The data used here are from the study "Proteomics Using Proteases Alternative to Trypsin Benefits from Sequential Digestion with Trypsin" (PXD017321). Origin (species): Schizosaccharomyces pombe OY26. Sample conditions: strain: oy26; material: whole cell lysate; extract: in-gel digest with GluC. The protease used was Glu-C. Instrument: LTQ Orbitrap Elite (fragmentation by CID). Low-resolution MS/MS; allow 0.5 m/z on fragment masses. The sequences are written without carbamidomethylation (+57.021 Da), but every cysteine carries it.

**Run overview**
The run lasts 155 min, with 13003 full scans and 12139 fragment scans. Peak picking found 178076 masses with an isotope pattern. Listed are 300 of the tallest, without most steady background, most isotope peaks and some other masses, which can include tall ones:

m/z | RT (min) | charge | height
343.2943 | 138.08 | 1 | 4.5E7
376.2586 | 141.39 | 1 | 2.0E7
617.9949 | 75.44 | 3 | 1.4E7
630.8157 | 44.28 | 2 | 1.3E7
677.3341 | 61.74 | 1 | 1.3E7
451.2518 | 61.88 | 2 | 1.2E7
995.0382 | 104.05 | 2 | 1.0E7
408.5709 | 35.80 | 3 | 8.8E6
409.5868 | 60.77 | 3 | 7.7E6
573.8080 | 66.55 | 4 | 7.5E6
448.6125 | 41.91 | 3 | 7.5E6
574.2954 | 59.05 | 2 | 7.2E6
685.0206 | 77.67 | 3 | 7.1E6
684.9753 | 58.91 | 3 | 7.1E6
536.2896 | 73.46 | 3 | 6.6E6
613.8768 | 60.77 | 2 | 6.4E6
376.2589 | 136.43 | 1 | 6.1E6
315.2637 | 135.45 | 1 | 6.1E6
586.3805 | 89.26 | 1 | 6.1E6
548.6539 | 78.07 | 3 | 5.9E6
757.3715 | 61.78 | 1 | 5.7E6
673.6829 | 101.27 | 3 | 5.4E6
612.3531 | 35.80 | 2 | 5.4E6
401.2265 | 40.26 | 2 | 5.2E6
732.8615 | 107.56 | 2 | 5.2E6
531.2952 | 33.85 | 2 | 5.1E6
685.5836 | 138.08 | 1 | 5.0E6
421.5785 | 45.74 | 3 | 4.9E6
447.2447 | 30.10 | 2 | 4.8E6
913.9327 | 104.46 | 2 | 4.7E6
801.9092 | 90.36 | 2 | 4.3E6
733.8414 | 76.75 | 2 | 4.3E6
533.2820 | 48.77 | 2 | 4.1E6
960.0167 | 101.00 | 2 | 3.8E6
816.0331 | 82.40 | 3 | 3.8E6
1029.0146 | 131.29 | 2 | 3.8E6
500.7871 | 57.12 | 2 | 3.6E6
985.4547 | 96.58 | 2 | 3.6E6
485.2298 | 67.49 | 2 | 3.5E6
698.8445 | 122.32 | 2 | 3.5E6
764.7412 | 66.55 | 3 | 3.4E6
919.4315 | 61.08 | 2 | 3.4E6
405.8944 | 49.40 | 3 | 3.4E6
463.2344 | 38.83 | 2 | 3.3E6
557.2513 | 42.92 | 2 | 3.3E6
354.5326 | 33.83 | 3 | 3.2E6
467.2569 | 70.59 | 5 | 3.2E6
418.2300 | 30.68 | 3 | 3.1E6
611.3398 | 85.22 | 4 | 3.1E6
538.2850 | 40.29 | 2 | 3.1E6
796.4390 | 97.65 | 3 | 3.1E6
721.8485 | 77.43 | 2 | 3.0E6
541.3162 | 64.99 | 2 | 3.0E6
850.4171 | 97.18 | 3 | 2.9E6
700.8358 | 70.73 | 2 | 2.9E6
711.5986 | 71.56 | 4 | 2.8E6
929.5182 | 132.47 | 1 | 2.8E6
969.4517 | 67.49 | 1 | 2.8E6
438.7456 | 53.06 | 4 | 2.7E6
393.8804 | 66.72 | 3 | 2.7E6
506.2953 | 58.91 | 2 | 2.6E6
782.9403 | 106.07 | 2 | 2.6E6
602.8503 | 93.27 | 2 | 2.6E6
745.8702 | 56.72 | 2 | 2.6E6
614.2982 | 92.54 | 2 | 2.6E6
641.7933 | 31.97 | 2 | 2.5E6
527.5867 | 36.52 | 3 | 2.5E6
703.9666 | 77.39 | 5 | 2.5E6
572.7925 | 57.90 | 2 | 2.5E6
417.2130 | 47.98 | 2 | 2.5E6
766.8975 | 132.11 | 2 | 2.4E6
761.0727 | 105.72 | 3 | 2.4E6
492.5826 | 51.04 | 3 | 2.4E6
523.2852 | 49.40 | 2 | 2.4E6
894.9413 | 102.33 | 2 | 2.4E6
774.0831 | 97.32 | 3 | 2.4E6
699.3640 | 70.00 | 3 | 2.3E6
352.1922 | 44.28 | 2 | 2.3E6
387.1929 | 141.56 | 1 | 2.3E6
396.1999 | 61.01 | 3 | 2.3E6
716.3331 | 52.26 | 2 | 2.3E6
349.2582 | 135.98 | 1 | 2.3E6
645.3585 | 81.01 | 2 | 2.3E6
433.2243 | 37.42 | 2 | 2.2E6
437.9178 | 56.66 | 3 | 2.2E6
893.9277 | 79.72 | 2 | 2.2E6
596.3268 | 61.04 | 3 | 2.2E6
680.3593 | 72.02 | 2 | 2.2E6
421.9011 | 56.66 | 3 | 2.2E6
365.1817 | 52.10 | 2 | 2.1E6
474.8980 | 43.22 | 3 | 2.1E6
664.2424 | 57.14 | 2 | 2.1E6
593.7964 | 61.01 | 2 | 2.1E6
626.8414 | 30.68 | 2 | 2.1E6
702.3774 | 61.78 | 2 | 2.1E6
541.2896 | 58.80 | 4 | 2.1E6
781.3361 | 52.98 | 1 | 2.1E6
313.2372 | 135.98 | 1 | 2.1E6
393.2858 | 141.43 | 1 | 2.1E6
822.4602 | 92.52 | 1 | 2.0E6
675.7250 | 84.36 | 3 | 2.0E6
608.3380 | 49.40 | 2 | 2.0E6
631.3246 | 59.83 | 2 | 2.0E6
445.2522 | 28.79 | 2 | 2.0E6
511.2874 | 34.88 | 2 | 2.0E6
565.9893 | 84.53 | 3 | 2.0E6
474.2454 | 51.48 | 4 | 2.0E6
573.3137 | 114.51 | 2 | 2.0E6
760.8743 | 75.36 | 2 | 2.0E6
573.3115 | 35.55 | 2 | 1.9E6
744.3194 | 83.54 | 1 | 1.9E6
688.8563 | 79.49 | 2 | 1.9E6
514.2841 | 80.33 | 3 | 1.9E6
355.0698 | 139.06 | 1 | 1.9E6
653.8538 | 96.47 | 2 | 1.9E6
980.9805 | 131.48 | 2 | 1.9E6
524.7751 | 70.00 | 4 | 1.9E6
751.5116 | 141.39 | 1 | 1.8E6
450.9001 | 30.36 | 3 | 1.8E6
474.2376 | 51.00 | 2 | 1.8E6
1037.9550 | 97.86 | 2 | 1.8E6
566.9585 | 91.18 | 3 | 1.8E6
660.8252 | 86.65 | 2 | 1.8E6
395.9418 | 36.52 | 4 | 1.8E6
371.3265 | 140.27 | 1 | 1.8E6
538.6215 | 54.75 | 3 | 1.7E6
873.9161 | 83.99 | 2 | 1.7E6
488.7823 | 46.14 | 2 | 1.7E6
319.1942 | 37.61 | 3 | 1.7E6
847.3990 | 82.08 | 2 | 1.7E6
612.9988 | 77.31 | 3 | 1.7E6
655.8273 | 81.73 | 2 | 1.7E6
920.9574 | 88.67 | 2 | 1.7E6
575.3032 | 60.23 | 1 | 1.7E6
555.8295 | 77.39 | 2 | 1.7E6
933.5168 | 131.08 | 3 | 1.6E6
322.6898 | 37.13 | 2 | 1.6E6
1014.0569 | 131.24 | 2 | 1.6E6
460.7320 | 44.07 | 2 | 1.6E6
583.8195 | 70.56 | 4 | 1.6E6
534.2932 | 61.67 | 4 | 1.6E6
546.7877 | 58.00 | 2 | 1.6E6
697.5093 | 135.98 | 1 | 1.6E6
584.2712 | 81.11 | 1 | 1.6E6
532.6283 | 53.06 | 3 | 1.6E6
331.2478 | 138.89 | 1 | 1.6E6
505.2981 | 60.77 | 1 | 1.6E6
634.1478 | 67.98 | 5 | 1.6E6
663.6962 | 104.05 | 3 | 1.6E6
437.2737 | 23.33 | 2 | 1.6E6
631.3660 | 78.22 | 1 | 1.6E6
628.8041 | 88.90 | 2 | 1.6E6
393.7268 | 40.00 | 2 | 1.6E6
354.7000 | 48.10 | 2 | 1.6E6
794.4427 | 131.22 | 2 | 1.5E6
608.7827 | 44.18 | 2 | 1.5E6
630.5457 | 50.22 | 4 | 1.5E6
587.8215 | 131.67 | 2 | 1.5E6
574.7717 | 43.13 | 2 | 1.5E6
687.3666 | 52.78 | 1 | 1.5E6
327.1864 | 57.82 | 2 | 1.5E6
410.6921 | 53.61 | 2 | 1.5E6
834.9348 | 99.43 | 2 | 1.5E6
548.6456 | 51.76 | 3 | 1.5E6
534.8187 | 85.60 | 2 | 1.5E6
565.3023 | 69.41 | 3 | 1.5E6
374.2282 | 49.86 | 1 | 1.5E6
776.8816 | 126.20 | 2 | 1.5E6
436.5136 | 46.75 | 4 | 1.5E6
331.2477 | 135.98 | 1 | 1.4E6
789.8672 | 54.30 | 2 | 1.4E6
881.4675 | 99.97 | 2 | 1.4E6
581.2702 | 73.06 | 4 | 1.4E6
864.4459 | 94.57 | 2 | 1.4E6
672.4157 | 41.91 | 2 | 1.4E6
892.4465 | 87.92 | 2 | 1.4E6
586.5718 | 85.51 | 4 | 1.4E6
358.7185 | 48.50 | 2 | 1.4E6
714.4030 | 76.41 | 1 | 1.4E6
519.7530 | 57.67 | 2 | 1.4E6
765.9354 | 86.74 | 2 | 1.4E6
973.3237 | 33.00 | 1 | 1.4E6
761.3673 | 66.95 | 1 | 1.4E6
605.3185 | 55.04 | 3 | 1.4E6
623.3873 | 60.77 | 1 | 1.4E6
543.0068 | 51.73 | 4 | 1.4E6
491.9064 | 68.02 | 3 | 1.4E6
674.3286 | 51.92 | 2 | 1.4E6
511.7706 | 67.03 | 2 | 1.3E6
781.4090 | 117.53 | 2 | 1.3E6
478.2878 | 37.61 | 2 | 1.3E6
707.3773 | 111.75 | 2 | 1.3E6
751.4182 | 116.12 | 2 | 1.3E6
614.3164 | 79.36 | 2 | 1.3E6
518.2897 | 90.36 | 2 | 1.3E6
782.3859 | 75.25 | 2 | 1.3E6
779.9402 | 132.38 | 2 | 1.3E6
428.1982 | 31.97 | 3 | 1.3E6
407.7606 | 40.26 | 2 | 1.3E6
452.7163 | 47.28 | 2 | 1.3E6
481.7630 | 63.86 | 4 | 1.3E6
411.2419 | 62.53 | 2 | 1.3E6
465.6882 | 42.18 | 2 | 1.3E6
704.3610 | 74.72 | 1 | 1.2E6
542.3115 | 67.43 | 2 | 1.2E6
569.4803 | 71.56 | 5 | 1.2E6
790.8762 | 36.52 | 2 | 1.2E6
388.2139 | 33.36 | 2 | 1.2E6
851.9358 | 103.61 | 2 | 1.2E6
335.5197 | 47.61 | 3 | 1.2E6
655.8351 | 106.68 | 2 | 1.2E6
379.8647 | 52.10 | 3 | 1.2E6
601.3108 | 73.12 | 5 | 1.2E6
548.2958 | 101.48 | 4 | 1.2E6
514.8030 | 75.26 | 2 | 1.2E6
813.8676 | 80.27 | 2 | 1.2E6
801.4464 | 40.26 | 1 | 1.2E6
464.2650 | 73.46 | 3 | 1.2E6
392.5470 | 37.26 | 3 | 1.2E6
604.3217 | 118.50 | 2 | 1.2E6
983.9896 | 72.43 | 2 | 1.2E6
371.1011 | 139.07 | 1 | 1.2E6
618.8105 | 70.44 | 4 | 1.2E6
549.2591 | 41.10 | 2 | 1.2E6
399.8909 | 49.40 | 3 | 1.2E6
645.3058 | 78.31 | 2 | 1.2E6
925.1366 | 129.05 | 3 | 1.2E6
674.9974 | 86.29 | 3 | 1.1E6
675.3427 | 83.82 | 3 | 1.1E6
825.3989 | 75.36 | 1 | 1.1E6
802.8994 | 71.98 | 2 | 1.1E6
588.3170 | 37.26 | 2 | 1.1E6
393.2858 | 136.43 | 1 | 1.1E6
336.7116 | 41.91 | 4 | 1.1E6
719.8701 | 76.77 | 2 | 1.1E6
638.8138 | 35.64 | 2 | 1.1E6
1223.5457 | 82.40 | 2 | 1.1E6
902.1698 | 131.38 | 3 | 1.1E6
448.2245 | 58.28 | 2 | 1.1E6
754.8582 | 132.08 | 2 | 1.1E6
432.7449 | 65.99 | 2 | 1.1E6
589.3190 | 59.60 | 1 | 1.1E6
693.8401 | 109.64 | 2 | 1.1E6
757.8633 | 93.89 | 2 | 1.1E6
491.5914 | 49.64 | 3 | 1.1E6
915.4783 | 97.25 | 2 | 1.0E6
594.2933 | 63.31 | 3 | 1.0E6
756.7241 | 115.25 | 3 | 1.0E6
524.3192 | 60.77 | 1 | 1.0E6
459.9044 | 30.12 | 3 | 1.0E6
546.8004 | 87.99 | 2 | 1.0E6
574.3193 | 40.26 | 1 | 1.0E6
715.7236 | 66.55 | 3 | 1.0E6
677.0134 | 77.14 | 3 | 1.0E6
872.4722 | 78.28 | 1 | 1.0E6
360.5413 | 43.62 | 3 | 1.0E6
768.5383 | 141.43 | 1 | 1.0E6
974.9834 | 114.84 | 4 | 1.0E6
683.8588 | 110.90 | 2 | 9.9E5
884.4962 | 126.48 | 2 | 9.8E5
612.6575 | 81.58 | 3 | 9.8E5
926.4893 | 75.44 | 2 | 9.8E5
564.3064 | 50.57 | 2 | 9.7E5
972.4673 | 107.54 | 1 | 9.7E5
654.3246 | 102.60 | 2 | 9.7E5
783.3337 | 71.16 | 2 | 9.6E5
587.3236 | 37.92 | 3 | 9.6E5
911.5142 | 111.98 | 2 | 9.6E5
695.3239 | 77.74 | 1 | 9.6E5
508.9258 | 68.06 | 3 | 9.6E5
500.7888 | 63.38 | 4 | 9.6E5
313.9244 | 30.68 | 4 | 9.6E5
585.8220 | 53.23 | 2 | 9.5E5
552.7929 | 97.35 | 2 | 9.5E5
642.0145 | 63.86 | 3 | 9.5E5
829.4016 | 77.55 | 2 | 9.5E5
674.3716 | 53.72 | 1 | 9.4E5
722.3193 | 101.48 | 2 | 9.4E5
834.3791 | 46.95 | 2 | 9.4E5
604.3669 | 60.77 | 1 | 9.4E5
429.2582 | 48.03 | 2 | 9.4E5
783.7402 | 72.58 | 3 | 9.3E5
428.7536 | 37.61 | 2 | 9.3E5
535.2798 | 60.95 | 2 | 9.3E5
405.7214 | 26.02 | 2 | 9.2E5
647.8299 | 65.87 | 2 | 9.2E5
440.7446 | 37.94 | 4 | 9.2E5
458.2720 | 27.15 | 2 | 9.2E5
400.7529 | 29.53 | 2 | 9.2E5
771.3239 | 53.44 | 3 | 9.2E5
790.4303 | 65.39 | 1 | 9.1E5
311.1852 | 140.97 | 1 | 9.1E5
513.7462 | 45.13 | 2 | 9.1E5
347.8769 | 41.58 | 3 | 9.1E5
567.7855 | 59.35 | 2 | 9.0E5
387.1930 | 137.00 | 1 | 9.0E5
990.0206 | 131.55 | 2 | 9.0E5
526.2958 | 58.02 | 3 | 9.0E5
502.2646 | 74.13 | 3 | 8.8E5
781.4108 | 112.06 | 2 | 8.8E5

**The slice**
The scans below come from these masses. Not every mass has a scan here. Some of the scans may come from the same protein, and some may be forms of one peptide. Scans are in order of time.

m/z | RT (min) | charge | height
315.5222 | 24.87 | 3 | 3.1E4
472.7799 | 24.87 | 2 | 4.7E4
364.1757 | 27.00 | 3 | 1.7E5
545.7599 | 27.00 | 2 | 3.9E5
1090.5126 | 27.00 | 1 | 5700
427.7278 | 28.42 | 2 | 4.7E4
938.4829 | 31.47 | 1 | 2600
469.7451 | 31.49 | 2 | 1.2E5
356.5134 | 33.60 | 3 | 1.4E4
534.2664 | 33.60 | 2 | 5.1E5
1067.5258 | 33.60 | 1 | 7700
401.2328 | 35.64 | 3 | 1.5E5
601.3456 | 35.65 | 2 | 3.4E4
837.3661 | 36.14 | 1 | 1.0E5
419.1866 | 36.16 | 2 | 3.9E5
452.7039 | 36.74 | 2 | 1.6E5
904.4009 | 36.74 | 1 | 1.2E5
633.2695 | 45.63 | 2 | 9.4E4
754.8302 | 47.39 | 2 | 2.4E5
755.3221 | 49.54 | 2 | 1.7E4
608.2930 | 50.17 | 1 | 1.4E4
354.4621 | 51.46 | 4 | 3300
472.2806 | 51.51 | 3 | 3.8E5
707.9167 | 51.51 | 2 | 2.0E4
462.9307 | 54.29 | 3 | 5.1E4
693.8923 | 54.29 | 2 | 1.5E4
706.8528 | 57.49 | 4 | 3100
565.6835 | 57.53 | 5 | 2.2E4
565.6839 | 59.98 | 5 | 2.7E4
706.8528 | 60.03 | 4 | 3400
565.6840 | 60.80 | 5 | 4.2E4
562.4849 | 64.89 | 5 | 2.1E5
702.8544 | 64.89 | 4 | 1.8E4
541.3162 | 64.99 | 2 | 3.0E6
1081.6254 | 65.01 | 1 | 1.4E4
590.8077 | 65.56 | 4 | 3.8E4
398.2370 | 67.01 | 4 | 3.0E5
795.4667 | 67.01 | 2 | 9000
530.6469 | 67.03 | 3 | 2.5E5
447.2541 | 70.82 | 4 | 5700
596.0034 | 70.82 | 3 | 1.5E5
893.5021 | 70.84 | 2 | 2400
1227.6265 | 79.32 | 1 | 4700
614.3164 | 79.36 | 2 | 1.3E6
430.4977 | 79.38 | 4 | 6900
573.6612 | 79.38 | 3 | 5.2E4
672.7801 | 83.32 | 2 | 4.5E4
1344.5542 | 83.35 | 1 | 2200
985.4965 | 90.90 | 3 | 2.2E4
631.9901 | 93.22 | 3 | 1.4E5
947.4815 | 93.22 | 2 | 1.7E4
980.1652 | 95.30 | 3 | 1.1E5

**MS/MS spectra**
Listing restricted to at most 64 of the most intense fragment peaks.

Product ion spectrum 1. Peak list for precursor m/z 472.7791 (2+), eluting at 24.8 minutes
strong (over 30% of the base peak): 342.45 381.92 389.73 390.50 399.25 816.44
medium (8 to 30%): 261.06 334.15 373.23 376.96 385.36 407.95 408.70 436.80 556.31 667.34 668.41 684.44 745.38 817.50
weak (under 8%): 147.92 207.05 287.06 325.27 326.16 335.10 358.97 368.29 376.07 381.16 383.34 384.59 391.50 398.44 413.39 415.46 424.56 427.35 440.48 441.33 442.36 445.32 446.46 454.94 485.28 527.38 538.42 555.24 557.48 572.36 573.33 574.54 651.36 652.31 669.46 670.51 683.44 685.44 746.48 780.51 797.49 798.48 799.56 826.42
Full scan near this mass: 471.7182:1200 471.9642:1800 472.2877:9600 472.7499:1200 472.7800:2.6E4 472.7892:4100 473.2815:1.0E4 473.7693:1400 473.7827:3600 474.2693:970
Fragment ions:
y2	261.06
y6	745.38
y6++	373.23
y7	816.44
y7++	408.70
b4	427.35
b5	556.31
b6	684.44
b7	797.49
y7-H2O	798.48
b6-NH3	667.34
b7-NH3	780.51
b7++ or a4	399.25
b5 isotope	557.48
b6 isotope	685.44
y6 isotope	746.48
y7 isotope	817.50
Best match: KAAREKLE (prob. 0.95)
From: Heat shock protein 90 homolog (swo1, P41887)

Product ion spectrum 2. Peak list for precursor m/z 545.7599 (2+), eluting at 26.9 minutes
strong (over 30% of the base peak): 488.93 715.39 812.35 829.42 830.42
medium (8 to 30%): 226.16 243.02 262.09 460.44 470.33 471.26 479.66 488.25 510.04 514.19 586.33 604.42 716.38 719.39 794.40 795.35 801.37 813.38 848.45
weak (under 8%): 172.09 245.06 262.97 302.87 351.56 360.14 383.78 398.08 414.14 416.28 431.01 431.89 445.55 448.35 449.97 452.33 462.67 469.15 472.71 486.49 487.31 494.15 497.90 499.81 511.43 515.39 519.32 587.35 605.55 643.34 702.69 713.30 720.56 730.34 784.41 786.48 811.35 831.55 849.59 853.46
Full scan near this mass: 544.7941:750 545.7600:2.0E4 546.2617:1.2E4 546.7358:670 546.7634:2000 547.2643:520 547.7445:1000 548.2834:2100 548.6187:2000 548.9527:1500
Fragment ions:
y2	262.09
y4	448.35
y5	604.42
y6	719.39
y7	848.45
y8++	460.44
y9++	488.93
b2	172.09
b3	243.02
b5	487.31
b6	643.34
b7	730.34
b8	829.42
y5-H2O	586.33
b3-NH3	226.16
b5-H2O	469.15
b7-NH3	713.30
b8-H2O	811.35
b8-NH3	812.35
y5 isotope	605.55
y6 isotope	720.56
b8-NH3 isotope	813.38
b8 isotope	830.42
y7 isotope	849.59
Best match: NGAEDRSVKD (prob. 0.99)
From: Heat shock protein 90 homolog (swo1, P41887)

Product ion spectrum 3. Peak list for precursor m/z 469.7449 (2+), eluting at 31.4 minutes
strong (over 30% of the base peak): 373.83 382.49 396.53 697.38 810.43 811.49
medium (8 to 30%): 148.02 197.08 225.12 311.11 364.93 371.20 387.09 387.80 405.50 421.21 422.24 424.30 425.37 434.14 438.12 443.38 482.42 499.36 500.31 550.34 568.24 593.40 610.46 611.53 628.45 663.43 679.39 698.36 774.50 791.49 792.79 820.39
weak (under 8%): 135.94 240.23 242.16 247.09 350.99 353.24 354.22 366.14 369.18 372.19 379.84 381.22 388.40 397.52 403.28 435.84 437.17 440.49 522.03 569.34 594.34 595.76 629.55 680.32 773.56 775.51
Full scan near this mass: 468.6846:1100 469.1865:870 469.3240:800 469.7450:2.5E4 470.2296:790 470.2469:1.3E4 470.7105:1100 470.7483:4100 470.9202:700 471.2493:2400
Fragment ions:
y1	148.02
y2	311.11
y4	568.24
y5	697.38
y6	810.43
b2	242.16
b3	371.20
b4	499.36
b5	628.45
b6	791.49
b2-NH3	225.12
b3-H2O	353.24
b3-NH3	354.22
b5-H2O	610.46
b6-H2O	773.56
b6-NH3	774.50
imm. Y	135.94
b3 isotope	372.19
y4 isotope	569.34
b5 isotope	629.55
y5 isotope	698.36
b6-NH3 isotope	775.51
y6 isotope	811.49
Best match: KLEKEYE (prob. 0.99)
From: Heat shock protein 90 homolog (swo1, P41887)

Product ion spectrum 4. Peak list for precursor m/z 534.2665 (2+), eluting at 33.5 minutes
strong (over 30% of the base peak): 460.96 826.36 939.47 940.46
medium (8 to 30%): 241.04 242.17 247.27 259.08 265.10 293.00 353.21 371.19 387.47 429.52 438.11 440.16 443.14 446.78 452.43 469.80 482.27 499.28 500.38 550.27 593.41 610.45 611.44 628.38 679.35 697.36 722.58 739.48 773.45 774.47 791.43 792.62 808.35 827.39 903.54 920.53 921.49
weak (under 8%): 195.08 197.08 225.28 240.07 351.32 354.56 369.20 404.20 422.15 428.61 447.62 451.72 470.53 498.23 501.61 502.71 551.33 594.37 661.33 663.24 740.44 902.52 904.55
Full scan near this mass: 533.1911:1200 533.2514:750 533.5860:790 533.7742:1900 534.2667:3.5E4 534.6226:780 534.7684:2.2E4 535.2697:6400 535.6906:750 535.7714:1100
Against scan 3, the neutral mass is about 129.04 Da heavier. The peaks in common include that scan's b2, b3, b4, b5 and b6. Moved by the same mass: that scan's y2 to 440.16 (y3 here), y4 to 697.36 (y5 here), y5 to 826.36 (y6 here), y6 to 939.47 (y7 here).
Fragment ions:
y3	440.16
y5	697.36
y6	826.36
y7	939.47
b2	242.17
b3	371.19
b4	499.28
b5	628.38
b6	791.43
b7	920.53
b7++	460.96
y2-H2O	259.08
y3-H2O	422.15
y5-H2O	679.35
y6-H2O	808.35
b2-NH3	225.28
b3-H2O	353.21
b4-NH3	482.27
b5-H2O	610.45
b6-H2O	773.45
b6-NH3	774.47
b7-H2O	902.52
b7-NH3	903.54
b5-H2O isotope	611.44
y6 isotope	827.39
b7-NH3 isotope	904.55
b7 isotope	921.49
y7 isotope	940.46
Best match: KLEKEYEE (prob. 0.99)
From: Heat shock protein 90 homolog (swo1, P41887)

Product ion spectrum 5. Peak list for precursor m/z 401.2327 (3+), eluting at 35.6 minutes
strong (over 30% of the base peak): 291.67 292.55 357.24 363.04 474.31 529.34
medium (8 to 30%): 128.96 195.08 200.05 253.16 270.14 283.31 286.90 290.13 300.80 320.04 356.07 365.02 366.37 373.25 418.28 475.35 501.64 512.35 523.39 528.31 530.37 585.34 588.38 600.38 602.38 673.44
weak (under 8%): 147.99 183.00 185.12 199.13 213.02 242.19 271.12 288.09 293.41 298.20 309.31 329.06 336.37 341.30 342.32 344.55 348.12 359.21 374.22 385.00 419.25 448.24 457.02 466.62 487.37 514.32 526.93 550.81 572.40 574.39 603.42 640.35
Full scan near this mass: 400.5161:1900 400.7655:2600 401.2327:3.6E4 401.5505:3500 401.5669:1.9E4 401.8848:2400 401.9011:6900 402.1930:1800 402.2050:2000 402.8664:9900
Fragment ions:
y2	290.13
y4	474.31
y5	602.38
y6	673.44
y9++	523.39
b2	270.14
b4	529.34
b5	600.38
b5++	300.80
b6++	365.02
b9+++	357.24
y5-NH3	585.34
b2-NH3	253.16
b4-NH3	512.35
b5-H2O++	291.67
a2	242.19
a3	373.25
y4 isotope	475.35
b4 isotope	530.37
y5 isotope	603.42
Best match: RIMKAQALRD (prob. 0.99)
From: Heat shock protein 90 homolog (swo1, P41887)

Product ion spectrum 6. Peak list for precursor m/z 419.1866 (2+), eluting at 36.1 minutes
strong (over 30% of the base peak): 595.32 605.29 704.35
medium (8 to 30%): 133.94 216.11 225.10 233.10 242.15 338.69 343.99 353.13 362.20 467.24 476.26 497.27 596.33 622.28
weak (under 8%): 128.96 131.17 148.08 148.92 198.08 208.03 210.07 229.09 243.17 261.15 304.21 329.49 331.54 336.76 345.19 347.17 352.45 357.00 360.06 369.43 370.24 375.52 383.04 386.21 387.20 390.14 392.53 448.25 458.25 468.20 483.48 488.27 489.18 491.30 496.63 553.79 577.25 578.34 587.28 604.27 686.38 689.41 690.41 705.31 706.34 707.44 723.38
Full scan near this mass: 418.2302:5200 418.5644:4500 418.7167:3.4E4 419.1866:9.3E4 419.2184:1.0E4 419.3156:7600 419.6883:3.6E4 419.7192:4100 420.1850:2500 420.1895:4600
Fragment ions:
y1	133.94
y2	233.10
y3	362.20
y4	491.30
y5	622.28
b2	216.11
b3	347.17
b4	476.26
b5	605.29
b6	704.35
y5-H2O	604.27
b2-H2O	198.08
b4-H2O	458.25
b5-H2O	587.28
b6-H2O	686.38
a5	577.25
b6 isotope	705.31
Best match: SKMEEVD (prob. 0.99)
From: Heat shock protein 90 homolog (swo1, P41887)

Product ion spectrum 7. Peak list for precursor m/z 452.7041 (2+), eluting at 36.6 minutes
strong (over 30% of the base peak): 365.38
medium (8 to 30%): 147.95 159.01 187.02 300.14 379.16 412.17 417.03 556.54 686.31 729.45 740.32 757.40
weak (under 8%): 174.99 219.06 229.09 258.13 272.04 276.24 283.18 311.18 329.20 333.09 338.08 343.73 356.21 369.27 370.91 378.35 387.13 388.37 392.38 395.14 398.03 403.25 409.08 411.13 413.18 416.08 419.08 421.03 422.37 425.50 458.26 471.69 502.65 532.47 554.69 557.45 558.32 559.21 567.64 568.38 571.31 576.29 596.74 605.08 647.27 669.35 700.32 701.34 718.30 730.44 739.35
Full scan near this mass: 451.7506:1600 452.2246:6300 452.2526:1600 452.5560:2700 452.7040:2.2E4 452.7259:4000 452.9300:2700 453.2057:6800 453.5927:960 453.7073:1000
Fragment ions:
y1	147.95
y2	219.06
y3	333.09
y5	576.29
y6	647.27
y7	718.30
b2	187.02
b3	258.13
b4	329.20
b5	458.26
b7	686.31
b8	757.40
y5-NH3	559.21
y7-H2O	700.32
b4-H2O	311.18
b7-NH3	669.35
b8-H2O	739.35
b8-NH3	740.32
a2	159.01
Best match: SVAAENNAE (prob. 0.99)
From: Heat shock protein 90 homolog (swo1, P41887)

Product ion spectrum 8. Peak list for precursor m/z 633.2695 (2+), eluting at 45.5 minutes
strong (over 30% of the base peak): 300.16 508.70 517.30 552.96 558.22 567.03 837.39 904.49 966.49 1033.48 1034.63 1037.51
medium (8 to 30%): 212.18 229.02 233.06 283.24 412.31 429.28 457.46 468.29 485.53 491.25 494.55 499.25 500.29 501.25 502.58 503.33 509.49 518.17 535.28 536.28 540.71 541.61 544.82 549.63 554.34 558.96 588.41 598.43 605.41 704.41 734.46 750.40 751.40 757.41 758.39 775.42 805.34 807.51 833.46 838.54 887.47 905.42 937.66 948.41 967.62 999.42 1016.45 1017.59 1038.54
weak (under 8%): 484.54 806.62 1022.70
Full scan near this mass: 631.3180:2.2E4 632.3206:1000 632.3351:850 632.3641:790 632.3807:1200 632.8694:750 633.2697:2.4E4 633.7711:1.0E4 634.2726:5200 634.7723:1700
Relative to scan 6, this peptide measures about 428.17 Da heavier. Recurring here: scan 6's y2 and y4. Moved by the same mass: that scan's b3 to 775.42 (b7 here), b4 to 904.49 (b8 here), b5 to 1033.48 (b9 here).
Fragment ions:
y2	233.06
y4	491.25
y6	750.40
y7	837.39
y8	966.49
y9	1037.51
b2	229.02
b3	300.16
b4	429.28
b7	775.42
b8	904.49
b9	1033.48
b9++	517.30
b10++	567.03
y8-H2O	948.41
b2-NH3	212.18
b3-NH3	283.24
b5-NH3	499.25
b7-H2O	757.41
b8-NH3	887.47
b9-NH3	1016.45
y6 isotope	751.40
y7 isotope	838.54
b8 isotope	905.42
y8 isotope	967.62
b9-NH3 isotope	1017.59
b9 isotope	1034.63
y9 isotope	1038.54
Best match: NNAESKMEEVD (prob. 0.99)
From: Heat shock protein 90 homolog (swo1, P41887)

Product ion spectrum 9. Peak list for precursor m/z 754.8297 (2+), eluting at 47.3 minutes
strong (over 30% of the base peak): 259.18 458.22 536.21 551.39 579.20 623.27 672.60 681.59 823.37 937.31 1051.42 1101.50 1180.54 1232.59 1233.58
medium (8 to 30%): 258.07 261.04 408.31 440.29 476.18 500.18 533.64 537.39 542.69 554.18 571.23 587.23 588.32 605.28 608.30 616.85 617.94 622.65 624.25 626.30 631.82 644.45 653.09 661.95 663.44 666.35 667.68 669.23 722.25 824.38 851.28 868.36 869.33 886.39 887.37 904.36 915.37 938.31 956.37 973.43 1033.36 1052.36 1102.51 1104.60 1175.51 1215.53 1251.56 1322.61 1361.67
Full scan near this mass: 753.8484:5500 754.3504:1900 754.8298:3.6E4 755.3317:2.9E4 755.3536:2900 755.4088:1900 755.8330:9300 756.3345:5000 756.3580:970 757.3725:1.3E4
Relative to scan 7, this peptide measures about 604.25 Da heavier. Recurring here: scan 7's b3 and b5. Moved by the same mass: that scan's b8 to 1361.67 (b13 here), y2 to 823.37 (y7 here), y3 to 937.31 (y8 here), y5 to 1180.54 (y10 here), y6 to 1251.56 (y11 here).
Fragment ions:
y4	536.21
y5	623.27
y7	823.37
y8	937.31
y9	1051.42
y10	1180.54
y11	1251.56
y11++	626.30
y12	1322.61
y12++	661.95
b3	258.07
b5	458.22
b9	886.39
b10	973.43
b11	1101.50
b11++	551.39
b12	1232.59
b13	1361.67
b13++	681.59
y5-H2O	605.28
b5-H2O	440.29
b6-H2O	554.18
b7-NH3	669.23
b9-H2O	868.36
b9-NH3	869.33
b10-NH3	956.37
b12-NH3	1215.53
y4 isotope	537.39
y5 isotope	624.25
y7 isotope	824.38
b9 isotope	887.37
y8 isotope	938.31
y9 isotope	1052.36
b11 isotope	1102.51
b12 isotope	1233.58
Best match: SVAAENNAESKMEE (prob. 0.99)
From: Heat shock protein 90 homolog (swo1, P41887)

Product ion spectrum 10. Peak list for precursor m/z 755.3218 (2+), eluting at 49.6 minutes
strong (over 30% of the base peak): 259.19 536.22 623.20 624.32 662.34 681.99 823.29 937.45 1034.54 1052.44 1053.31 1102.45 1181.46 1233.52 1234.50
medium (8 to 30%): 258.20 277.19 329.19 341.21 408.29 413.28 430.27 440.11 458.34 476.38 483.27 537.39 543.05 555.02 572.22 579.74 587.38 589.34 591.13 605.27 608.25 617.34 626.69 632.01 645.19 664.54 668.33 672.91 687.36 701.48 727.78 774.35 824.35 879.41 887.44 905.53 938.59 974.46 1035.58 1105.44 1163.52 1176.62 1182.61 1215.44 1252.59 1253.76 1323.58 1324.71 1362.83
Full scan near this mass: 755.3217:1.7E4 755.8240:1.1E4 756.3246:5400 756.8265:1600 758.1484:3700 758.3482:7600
Against scan 9, the neutral mass is about 0.98 Da heavier. Recurring here: that scan's b3, b5, b13++, y4, y5, y7, y11++ and y12++.
Fragment ions:
y2	277.19
y3	408.29
y4	536.22
y5	623.20
y7	823.29
y9	1052.44
y10	1181.46
y11	1252.59
y11++	626.69
y12	1323.58
y12++	662.34
b3	258.20
b4	329.19
b5	458.34
b6	572.22
b7	687.36
b9	887.44
b10	974.46
b11	1102.45
b12	1233.52
b13++	681.99
y5-H2O	605.27
b5-H2O	440.11
b12-H2O	1215.44
a5	430.27
y4 isotope	537.39
y5 isotope	624.32
y7 isotope	824.35
y9 isotope	1053.31
y10 isotope	1182.61
b12 isotope	1234.50
y11 isotope	1253.76
y12 isotope	1324.71
Best match: SVAAENN[Deamidated]AESKMEE (prob. 0.80); SVAAEN[Deamidated]NAESKMEE (prob. 0.20)
The doubt is over which residue is modified.
From: Heat shock protein 90 homolog (swo1, P41887)

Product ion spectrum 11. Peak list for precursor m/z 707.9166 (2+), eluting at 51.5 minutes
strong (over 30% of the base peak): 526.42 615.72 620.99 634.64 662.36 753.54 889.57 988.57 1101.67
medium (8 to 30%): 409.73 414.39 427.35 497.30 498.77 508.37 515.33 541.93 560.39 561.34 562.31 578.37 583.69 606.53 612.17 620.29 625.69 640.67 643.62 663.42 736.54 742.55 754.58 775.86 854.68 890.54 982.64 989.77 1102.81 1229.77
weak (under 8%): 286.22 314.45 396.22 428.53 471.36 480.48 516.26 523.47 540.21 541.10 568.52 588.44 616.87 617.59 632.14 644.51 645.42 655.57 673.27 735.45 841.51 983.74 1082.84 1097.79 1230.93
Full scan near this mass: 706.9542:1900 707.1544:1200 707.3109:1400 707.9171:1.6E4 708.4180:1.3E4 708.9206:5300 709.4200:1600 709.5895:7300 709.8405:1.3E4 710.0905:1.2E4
Fragment ions:
y5	561.34
y6	662.36
y8	889.57
y9	988.57
y10	1101.67
y11	1229.77
y11++	615.72
b3	314.45
b4	427.35
b5	526.42
b7	753.54
b8	854.68
b9	982.64
b10	1097.79
b12++	634.64
y6-NH3	645.42
y11-H2O++	606.53
b5-H2O	508.37
b7-H2O	735.45
b7-NH3	736.54
a3	286.22
b4 isotope	428.53
y5 isotope	562.31
y6 isotope	663.42
b7 isotope	754.58
y8 isotope	890.54
b9 isotope	983.74
y9 isotope	989.77
y10 isotope	1102.81
y11 isotope	1230.93
Best match: GKKLVNITKDGLE (prob. 0.99)
From: Heat shock protein 90 homolog (swo1, P41887)

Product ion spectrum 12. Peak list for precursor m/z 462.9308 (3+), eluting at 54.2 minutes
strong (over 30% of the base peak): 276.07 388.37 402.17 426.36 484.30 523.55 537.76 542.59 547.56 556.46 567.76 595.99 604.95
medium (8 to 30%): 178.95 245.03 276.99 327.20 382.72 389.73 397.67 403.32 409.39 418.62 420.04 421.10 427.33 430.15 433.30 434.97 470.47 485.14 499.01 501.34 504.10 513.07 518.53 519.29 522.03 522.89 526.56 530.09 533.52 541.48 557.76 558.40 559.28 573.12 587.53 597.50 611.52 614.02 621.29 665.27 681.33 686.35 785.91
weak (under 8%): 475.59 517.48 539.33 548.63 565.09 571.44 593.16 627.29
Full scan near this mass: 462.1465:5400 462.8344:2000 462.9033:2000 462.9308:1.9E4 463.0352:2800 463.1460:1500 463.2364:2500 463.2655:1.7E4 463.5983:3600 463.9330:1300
Fragment ions:
y1	178.95
y2	276.07
y4	420.04
y5	519.29
b3	327.20
b4	426.36
b6	627.29
b8++	434.97
b9++	484.30
b11++	556.46
b12++	604.95
y11-H2O++	571.44
b12-H2O++	595.99
b10++ or b5	513.07
b4 isotope	427.33
Best match: KVVVSNKIVGSPC (prob. 0.99)
From: Heat shock protein 90 homolog (swo1, P41887)

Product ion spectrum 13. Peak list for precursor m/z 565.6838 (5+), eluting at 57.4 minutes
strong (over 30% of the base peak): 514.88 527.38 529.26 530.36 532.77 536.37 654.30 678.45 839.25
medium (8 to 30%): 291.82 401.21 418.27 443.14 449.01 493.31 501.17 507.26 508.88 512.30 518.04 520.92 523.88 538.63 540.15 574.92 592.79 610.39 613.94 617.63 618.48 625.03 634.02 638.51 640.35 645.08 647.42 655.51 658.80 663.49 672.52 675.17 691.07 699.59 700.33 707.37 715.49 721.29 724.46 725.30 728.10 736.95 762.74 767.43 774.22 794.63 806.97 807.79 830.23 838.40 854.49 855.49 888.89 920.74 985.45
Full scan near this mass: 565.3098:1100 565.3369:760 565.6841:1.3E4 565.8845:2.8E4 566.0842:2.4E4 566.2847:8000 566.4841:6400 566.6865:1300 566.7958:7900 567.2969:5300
Fragment ions:
y6	767.43
y7	854.49
y8	985.45
b3	401.21
b4	529.26
b14+++	536.37
b15++	839.25
b16++	920.74
y7 isotope	855.49
Best match: RIMKAQALRDTSM[Oxidation]SAYMSSRKTFE (prob. 0.95)
From: Heat shock protein 90 homolog (swo1, P41887)

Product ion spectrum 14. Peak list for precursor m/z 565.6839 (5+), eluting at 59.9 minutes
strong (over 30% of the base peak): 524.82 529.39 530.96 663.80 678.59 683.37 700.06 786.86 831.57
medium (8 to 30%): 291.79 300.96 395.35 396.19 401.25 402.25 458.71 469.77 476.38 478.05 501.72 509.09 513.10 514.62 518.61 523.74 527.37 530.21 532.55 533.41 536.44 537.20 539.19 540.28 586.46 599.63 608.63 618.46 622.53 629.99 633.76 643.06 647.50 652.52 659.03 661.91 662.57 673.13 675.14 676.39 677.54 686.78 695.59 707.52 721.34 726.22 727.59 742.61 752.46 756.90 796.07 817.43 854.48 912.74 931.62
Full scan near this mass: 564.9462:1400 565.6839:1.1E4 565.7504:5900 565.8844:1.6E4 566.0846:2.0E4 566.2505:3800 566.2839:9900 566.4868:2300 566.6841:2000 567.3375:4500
Same precursor as scan 13, but 2 min later. A modification may sit on another residue here, which would move the fragments between the two sites. Recurring here: that scan's b3, b4 and y7.
Fragment ions:
y3	396.19
y7	854.48
y12++	727.59
y18+++	700.06
b3	401.25
b4	529.39
b11++	643.06
b14+++	530.96
b16++ or b8	912.74
b4 isotope	530.21
Best match: RIMKAQALRDTSMSAYM[Oxidation]SSRKTFE (prob. 0.90); RIMKAQALRDTSM[Oxidation]SAYMSSRKTFE (prob. 0.05)
The doubt is over which residue is modified.
From: Heat shock protein 90 homolog (swo1, P41887)

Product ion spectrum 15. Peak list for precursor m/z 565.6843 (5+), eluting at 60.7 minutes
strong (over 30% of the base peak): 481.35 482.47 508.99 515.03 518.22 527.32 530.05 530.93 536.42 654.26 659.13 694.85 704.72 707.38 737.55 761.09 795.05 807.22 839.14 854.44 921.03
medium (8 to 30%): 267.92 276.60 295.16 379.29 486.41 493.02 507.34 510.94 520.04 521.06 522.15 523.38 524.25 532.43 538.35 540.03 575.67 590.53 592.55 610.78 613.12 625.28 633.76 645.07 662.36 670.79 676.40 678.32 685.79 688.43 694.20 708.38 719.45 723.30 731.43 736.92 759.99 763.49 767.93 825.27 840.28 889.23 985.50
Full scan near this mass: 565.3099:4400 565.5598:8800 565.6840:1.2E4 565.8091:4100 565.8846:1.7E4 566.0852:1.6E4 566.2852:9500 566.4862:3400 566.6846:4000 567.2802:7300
The same precursor as scan 13, but 3 min later. A modification may sit on another residue here, which would move the fragments between the two sites. Recurring here: scan 13's b15++, y7 and y8.
Fragment ions:
y2	295.16
y4	524.25
y7	854.44
y8	985.50
y12++	719.45
y13+++	508.99
y20+++	761.09
b13++	759.99
b15++	839.14
y5-H2O	662.36
b4-H2O	527.32
Best match: RIM[Oxidation]KAQALRDTSMSAYMSSRKTFE (prob. 0.65); RIMKAQALRDTSM[Oxidation]SAYMSSRKTFE (prob. 0.35)
The doubt is over which residue is modified.
From: Heat shock protein 90 homolog (swo1, P41887)

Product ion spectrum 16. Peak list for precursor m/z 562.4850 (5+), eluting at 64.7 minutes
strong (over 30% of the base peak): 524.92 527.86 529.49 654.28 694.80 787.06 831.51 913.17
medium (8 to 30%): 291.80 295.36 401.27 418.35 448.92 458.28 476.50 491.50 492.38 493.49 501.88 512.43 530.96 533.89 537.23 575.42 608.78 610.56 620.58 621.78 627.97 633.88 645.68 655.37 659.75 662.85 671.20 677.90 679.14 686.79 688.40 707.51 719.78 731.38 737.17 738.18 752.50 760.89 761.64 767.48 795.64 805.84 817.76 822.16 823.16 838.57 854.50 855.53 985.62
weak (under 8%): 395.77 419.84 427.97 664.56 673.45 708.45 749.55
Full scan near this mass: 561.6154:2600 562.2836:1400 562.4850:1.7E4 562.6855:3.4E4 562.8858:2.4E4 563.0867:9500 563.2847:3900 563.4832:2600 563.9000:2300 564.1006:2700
Relative to scan 13, this peptide measures about 15.99 Da lighter. Recurring here: scan 13's b3, b4, y6, y7 and y8.
Fragment ions:
y2	295.36
y6	767.48
y7	854.50
y7++	427.97
y8	985.62
y8++	493.49
y10++	610.56
y11++	654.28
y18+++	694.80
b3	401.27
b4	529.49
b14++	795.64
y6-H2O	749.55
y7 isotope	855.53
Best match: RIMKAQALRDTSMSAYMSSRKTFE (prob. 0.99)
From: Heat shock protein 90 homolog (swo1, P41887)

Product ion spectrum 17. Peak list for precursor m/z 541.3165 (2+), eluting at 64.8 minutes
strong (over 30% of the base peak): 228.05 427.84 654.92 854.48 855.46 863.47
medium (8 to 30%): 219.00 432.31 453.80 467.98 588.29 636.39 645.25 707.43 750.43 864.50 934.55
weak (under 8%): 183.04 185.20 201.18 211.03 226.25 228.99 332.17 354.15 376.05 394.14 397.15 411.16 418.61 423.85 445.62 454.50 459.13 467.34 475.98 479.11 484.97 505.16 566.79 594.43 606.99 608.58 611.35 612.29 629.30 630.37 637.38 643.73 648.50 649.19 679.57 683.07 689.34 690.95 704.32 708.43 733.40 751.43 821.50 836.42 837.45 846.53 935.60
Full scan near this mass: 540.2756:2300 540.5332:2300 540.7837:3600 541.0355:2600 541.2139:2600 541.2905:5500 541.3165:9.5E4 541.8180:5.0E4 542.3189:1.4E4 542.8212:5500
Fragment ions:
y2	219.00
y3	332.17
y6	629.30
y8	854.48
y8++	427.84
b2	228.05
b6	637.38
b7	750.43
b8	863.47
b8++	432.31
b9	934.55
b9++	467.98
y6-H2O	611.35
y8-H2O	836.42
b2-NH3	211.03
b7-NH3	733.40
b8-NH3	846.53
y6 isotope	630.37
b7 isotope	751.43
y8 isotope	855.46
b8 isotope	864.50
b9 isotope	935.60
Best match: INPKSPIIAE (prob. 0.99)
From: Heat shock protein 90 homolog (swo1, P41887)

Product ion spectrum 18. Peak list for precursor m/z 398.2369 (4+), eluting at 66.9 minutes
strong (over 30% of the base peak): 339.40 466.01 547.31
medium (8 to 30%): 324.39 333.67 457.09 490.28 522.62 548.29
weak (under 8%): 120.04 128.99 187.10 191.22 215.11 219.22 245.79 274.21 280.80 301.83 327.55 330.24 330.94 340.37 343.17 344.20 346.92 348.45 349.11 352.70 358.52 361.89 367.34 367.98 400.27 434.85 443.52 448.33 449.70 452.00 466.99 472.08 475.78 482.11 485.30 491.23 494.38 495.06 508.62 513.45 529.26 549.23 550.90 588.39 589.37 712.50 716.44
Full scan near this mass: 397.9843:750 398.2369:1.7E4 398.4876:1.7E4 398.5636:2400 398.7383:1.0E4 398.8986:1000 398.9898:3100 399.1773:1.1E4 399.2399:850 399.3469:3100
Fragment ions:
y4	490.28
y5	547.31
y5++	274.21
y6++	330.94
b5	588.39
b8++	466.01
b9++	522.62
y5-H2O	529.26
b8-H2O++ or b4-H2O	457.09
y4 isotope	491.23
y5 isotope	548.29
b5 isotope	589.37
Best match: FAKQLKTILGDKVE (prob. 0.99)
From: Heat shock protein 90 homolog (swo1, P41887)

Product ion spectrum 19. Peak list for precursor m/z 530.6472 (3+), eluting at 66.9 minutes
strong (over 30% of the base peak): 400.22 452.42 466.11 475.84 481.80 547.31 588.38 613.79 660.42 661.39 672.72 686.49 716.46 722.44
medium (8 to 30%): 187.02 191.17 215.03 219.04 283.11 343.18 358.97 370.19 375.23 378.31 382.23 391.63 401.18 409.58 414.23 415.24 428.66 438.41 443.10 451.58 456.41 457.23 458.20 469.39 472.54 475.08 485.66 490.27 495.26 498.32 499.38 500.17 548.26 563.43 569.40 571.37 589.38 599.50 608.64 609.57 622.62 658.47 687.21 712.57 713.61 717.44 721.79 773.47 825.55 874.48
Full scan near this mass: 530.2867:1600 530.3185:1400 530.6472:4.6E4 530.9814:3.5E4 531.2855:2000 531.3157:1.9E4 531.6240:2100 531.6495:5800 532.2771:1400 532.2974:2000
The same neutral mass as scan 18, in a different charge state and at about the same time. Shared peaks include that scan's b5, b8++, y4 and y5.
Fragment ions:
y3	375.23
y4	490.27
y5	547.31
y6	660.42
y7	773.47
y8	874.48
y11++	622.62
y12++	686.49
b5	588.38
b6	716.46
b6++	358.97
b8++	466.11
b11++	608.64
b12++	672.72
b5-NH3	571.37
b11-H2O++	599.50
a2	191.17
y13+++ or b13+++	481.80
y5 isotope	548.26
b5 isotope	589.38
y6 isotope	661.39
b6 isotope	717.44
Best match: FAKQLKTILGDKVE (prob. 0.99)
From: Heat shock protein 90 homolog (swo1, P41887)

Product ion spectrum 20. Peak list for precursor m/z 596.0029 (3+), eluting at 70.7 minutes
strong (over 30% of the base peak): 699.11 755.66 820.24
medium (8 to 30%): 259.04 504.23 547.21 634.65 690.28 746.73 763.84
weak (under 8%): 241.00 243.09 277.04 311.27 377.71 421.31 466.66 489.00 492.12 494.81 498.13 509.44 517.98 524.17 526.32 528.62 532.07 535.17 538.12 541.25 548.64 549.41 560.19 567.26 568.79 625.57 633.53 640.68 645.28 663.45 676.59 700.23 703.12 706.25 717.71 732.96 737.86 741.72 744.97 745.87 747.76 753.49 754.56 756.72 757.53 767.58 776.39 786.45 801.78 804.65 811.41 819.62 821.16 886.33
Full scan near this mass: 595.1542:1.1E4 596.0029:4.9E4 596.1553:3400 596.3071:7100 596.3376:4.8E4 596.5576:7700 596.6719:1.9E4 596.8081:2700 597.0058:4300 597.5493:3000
Against scan 11, the neutral mass is about 371.17 Da heavier. The peaks in common include that scan's b5, b7 and b12++.
Fragment ions:
y2	277.04
b5	526.32
b7	753.49
b12++	634.65
b13++	699.11
b14++	755.66
b14+++	504.23
b15++	820.24
b15+++	547.21
y2-H2O	259.04
b14-H2O++	746.73
b13-H2O++ or b13-NH3++	690.28
Best match: GKKLVNITKDGLELEE (prob. 0.99)
From: Heat shock protein 90 homolog (swo1, P41887)

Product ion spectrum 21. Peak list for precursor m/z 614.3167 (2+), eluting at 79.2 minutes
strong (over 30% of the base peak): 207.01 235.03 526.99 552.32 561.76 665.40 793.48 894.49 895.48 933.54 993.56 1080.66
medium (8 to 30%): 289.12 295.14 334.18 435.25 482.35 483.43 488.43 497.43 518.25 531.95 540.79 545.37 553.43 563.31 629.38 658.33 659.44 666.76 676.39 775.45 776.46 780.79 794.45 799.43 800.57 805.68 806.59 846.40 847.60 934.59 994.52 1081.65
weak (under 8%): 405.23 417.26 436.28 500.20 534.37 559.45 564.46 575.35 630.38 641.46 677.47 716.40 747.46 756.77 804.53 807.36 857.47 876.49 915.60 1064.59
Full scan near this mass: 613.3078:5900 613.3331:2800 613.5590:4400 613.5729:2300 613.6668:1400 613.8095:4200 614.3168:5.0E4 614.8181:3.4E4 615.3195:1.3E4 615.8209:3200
Fragment ions:
y2	295.14
y4	552.32
y5	665.40
y6	793.48
y7	894.49
y8	993.56
y8++	497.43
y9	1064.59
b2	235.03
b3	334.18
b4	435.25
b5	563.31
b6	676.39
b7	804.53
b8	933.54
b9	1080.66
b9++	540.79
y4-H2O	534.37
y6-H2O	775.45
y7-H2O	876.49
y8-H2O++	488.43
b4-H2O	417.26
b5-H2O	545.37
b6-H2O	658.33
b8-H2O	915.60
a2	207.01
y6-NH3 or a7	776.46
y4 isotope	553.43
b5 isotope	564.46
b6 isotope	677.47
y6 isotope	794.45
y7 isotope	895.48
b8 isotope	934.59
y8 isotope	994.52
b9 isotope	1081.65
Best match: YAVTQLKEFE (prob. 0.99)
From: Heat shock protein 90 homolog (swo1, P41887)

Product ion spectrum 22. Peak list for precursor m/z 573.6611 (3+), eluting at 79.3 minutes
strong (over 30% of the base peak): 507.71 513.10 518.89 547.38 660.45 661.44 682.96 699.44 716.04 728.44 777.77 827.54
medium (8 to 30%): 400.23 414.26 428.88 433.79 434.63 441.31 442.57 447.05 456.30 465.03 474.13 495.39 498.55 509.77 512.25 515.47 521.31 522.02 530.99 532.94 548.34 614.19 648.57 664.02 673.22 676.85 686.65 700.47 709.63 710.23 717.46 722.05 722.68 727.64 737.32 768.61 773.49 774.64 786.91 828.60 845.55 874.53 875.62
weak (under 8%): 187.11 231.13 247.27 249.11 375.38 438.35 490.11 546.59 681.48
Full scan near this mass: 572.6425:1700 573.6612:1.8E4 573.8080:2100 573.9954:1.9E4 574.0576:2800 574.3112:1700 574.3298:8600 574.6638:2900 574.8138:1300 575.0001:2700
Relative to scan 19, the neutral mass is about 129.04 Da heavier. Recurring here: scan 19's y3, y5, y6, y7, y8 and y12++. Moved by the same mass, divided by the ion's charge: that scan's b5 to 717.46 (b6 here), b6 to 845.55 (b7 here), b11++ to 673.22 (b12++ here), b12++ to 737.32 (b13++ here).
Fragment ions:
y2	247.27
y3	375.38
y5	547.38
y6	660.45
y7	773.49
y8	874.53
y12++	686.65
y13++	722.05
b6	717.46
b7	845.55
b8++	474.13
b12++	673.22
b13++	737.32
b6-H2O	699.44
b7-H2O	827.54
a2	249.11
y5 isotope	548.34
y6 isotope	661.44
b6-H2O isotope	700.47
y7 isotope	774.64
b7-H2O isotope	828.60
y8 isotope	875.62
Best match: EFAKQLKTILGDKVE (prob. 0.99)
From: Heat shock protein 90 homolog (swo1, P41887)

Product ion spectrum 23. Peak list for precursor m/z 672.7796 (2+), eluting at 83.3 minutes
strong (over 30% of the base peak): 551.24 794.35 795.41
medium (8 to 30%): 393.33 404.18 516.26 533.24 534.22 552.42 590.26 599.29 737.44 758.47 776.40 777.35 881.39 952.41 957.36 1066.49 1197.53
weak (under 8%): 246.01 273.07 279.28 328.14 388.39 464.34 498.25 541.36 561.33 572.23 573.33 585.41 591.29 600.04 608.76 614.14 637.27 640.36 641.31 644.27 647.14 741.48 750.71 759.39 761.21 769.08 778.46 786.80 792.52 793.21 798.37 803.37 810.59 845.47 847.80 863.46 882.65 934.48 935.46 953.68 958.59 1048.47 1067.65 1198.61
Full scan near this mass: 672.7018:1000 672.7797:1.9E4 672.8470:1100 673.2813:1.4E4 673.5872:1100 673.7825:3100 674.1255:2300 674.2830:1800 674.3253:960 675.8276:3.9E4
Fragment ions:
y3	393.33
y4	464.34
y6	737.44
y7	794.35
y8	957.36
b8	881.39
b9	952.41
b10	1066.49
b11	1197.53
b6-H2O	590.26
b7-H2O	776.40
b8-H2O	863.46
b9-H2O	934.48
b10-H2O	1048.47
b5-H2O or y5-H2O	533.24
b5-NH3 or y5-NH3	534.22
y5 or b5	551.24
y7 isotope	795.41
b10 isotope	1067.65
b11 isotope	1198.61
Best match: TTGQYGWSANME (prob. 0.99)
From: Heat shock protein 90 homolog (swo1, P41887)

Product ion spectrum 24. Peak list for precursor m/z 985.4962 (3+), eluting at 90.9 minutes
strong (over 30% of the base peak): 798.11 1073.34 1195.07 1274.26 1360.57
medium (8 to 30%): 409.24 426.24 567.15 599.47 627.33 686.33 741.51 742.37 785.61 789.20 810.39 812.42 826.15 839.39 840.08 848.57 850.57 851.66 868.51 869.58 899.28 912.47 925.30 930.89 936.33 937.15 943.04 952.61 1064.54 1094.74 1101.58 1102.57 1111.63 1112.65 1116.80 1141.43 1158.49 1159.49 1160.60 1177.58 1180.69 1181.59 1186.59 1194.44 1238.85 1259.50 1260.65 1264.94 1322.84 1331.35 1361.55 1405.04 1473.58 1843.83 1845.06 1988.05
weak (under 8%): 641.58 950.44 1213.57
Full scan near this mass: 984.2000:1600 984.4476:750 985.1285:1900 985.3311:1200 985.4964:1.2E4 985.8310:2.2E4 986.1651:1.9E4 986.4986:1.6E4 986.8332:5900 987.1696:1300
Compared with scan 12, this peptide measures about 1567.70 Da heavier. The peaks in common include that scan's b4 and b6. Moved by the same mass: that scan's y2 to 1843.83 (y16 here), y4 to 1988.05 (y18 here).
Fragment ions:
y3	409.24
y5	567.15
y7	810.39
y10	1158.49
y11	1259.50
y12	1360.57
y13	1473.58
y16	1843.83
y18	1988.05
b4	426.24
b6	627.33
b8	868.51
b11	1111.63
b14++	741.51
b15++	798.11
b16++	848.57
b17++	899.28
b20++	1073.34
b22++	1195.07
b23+++	826.15
y10-NH3	1141.43
b8-H2O	850.57
b9-NH3	950.44
b11-NH3	1094.74
b15-H2O++	789.20
a12	1180.69
y9 or b21++	1101.58
b24-H2O++ or y23++	1264.94
b8 isotope	869.58
y10 isotope	1159.49
y11 isotope	1260.65
y12 isotope	1361.55
Best match: KVVVSNKIVGSPCLLTTGQYGWSANM[Oxidation]E (prob. 0.99)
From: Heat shock protein 90 homolog (swo1, P41887)

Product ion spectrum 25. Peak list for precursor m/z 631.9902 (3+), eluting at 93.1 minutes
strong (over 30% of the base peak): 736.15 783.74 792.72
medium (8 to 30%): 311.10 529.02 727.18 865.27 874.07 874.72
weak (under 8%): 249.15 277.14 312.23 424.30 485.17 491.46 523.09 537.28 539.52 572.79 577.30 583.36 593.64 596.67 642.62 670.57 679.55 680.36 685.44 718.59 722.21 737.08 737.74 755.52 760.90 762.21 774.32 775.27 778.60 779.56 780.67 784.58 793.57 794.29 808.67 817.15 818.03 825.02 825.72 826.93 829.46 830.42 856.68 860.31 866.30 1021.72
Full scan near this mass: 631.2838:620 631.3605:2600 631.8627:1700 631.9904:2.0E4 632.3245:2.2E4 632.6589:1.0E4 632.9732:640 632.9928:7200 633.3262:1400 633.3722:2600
Fragment ions:
y2	311.10
y3	424.30
b8	829.46
b13++	679.55
b14++	736.15
b15++	792.72
b15+++	529.02
b16++	874.07
b13-H2O++	670.57
b14-H2O++	727.18
b15-H2O++	783.74
b16-H2O++	865.27
b8 isotope	830.42
Best match: NGAEDRSVKDLATILYE (prob. 0.99)
From: Heat shock protein 90 homolog (swo1, P41887)

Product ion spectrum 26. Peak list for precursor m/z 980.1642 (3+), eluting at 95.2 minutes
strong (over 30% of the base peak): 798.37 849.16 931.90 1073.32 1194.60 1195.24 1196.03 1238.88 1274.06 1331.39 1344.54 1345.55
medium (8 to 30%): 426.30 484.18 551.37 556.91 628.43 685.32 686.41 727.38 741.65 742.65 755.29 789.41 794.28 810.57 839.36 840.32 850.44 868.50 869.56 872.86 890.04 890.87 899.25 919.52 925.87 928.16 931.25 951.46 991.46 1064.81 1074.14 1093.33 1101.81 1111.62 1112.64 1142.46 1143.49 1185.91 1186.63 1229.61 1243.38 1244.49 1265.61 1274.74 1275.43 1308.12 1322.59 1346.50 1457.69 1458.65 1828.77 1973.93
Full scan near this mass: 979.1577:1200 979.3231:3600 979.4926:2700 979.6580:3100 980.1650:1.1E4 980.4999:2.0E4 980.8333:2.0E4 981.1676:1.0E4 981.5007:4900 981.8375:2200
Relative to scan 24, this peptide measures about 16.00 Da lighter. The peaks in common include scan 24's b4, b8, b11, b14++, b15++, b17++, b20++ and b22++. Moved by the same mass: that scan's y5 to 551.37, y7 to 794.28, y10 to 1142.46, y11 to 1243.38, y12 to 1344.54.
Fragment ions:
y5	551.37
y7	794.28
y10	1142.46
y11	1243.38
y12	1344.54
y13	1457.69
b4	426.30
b7	755.29
b8	868.50
b9++	484.18
b11	1111.62
b13++	685.32
b14++	741.65
b15++	798.37
b17++	899.25
b19++	991.46
b20++	1073.32
b21++	1101.81
b22++	1194.60
b24++	1274.06
b26+++	931.25
b8-H2O	850.44
b17-H2O++	890.04
a7	727.38
b8 isotope	869.56
b11 isotope	1112.64
y10 isotope	1143.49
y11 isotope	1244.49
Best match: KVVVSNKIVGSPCLLTTGQYGWSANME (prob. 0.99)
From: Heat shock protein 90 homolog (swo1, P41887)

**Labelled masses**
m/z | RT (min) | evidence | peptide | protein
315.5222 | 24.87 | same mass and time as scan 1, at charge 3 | KAAREKLE | swo1
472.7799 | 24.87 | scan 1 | KAAREKLE | swo1
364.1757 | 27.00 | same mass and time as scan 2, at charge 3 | NGAEDRSVKD | swo1
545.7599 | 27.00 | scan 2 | NGAEDRSVKD | swo1
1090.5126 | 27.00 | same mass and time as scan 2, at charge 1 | NGAEDRSVKD | swo1
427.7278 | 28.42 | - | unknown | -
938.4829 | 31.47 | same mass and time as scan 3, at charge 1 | KLEKEYE | swo1
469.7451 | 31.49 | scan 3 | KLEKEYE | swo1
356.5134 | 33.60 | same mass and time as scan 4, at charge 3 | KLEKEYEE | swo1
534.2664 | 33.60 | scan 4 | KLEKEYEE | swo1
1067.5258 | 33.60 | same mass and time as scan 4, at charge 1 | KLEKEYEE | swo1
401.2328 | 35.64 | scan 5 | RIMKAQALRD | swo1
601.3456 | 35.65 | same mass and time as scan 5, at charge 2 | RIMKAQALRD | swo1
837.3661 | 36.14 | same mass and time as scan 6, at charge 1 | SKMEEVD | swo1
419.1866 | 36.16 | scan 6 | SKMEEVD | swo1
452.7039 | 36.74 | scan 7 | SVAAENNAE | swo1
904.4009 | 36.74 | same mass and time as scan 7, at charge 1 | SVAAENNAE | swo1
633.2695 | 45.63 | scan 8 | NNAESKMEEVD | swo1
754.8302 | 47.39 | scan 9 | SVAAENNAESKMEE | swo1
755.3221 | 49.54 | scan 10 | SVAAENN[Deamidated]AESKMEE (site uncertain) | swo1
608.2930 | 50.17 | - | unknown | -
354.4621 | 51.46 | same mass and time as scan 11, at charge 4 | GKKLVNITKDGLE | swo1
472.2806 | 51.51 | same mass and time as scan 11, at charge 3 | GKKLVNITKDGLE | swo1
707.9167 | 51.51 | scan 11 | GKKLVNITKDGLE | swo1
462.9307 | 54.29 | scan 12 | KVVVSNKIVGSPC | swo1
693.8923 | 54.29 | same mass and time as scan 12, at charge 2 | KVVVSNKIVGSPC | swo1
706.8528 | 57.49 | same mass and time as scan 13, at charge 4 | RIMKAQALRDTSM[Oxidation]SAYMSSRKTFE | swo1
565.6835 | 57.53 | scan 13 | RIMKAQALRDTSM[Oxidation]SAYMSSRKTFE | swo1
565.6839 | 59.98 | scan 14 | RIMKAQALRDTSMSAYM[Oxidation]SSRKTFE (site uncertain) | swo1
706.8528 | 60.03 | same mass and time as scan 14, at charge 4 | RIMKAQALRDTSMSAYM[Oxidation]SSRKTFE (site uncertain) | swo1
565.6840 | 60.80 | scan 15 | RIM[Oxidation]KAQALRDTSMSAYMSSRKTFE (site uncertain) | swo1
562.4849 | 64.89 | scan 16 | RIMKAQALRDTSMSAYMSSRKTFE | swo1
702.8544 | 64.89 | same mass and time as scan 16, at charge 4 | RIMKAQALRDTSMSAYMSSRKTFE | swo1
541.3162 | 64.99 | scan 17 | INPKSPIIAE | swo1
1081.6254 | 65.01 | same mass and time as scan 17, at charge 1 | INPKSPIIAE | swo1
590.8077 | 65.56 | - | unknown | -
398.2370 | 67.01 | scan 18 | FAKQLKTILGDKVE | swo1
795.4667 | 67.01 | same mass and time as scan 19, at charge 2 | FAKQLKTILGDKVE | swo1
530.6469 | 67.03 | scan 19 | FAKQLKTILGDKVE | swo1
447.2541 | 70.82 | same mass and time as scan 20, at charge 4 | GKKLVNITKDGLELEE | swo1
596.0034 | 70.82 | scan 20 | GKKLVNITKDGLELEE | swo1
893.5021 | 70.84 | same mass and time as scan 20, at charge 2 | GKKLVNITKDGLELEE | swo1
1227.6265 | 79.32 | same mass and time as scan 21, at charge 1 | YAVTQLKEFE | swo1
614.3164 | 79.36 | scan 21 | YAVTQLKEFE | swo1
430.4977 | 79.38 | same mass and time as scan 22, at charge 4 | EFAKQLKTILGDKVE | swo1
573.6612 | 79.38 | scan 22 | EFAKQLKTILGDKVE | swo1
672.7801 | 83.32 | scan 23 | TTGQYGWSANME | swo1
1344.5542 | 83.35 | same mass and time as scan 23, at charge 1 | TTGQYGWSANME | swo1
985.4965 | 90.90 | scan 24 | KVVVSNKIVGSPCLLTTGQYGWSANM[Oxidation]E | swo1
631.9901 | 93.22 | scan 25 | NGAEDRSVKDLATILYE | swo1
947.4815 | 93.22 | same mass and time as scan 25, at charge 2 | NGAEDRSVKDLATILYE | swo1
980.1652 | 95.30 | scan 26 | KVVVSNKIVGSPCLLTTGQYGWSANME | swo1

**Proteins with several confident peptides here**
- Scans 1, 2, 3, 4, 5, 6, 7, 8, 9, 10, 11, 12, 13, 14, 15, 16, 17, 18, 19, 20, 21, 22, 23, 24, 25 and 26: 20 peptides of Heat shock protein 90 homolog (swo1, P41887). These scans cover residues 503-528, 533-620, 628-644 and 689-704 of its 704 residues.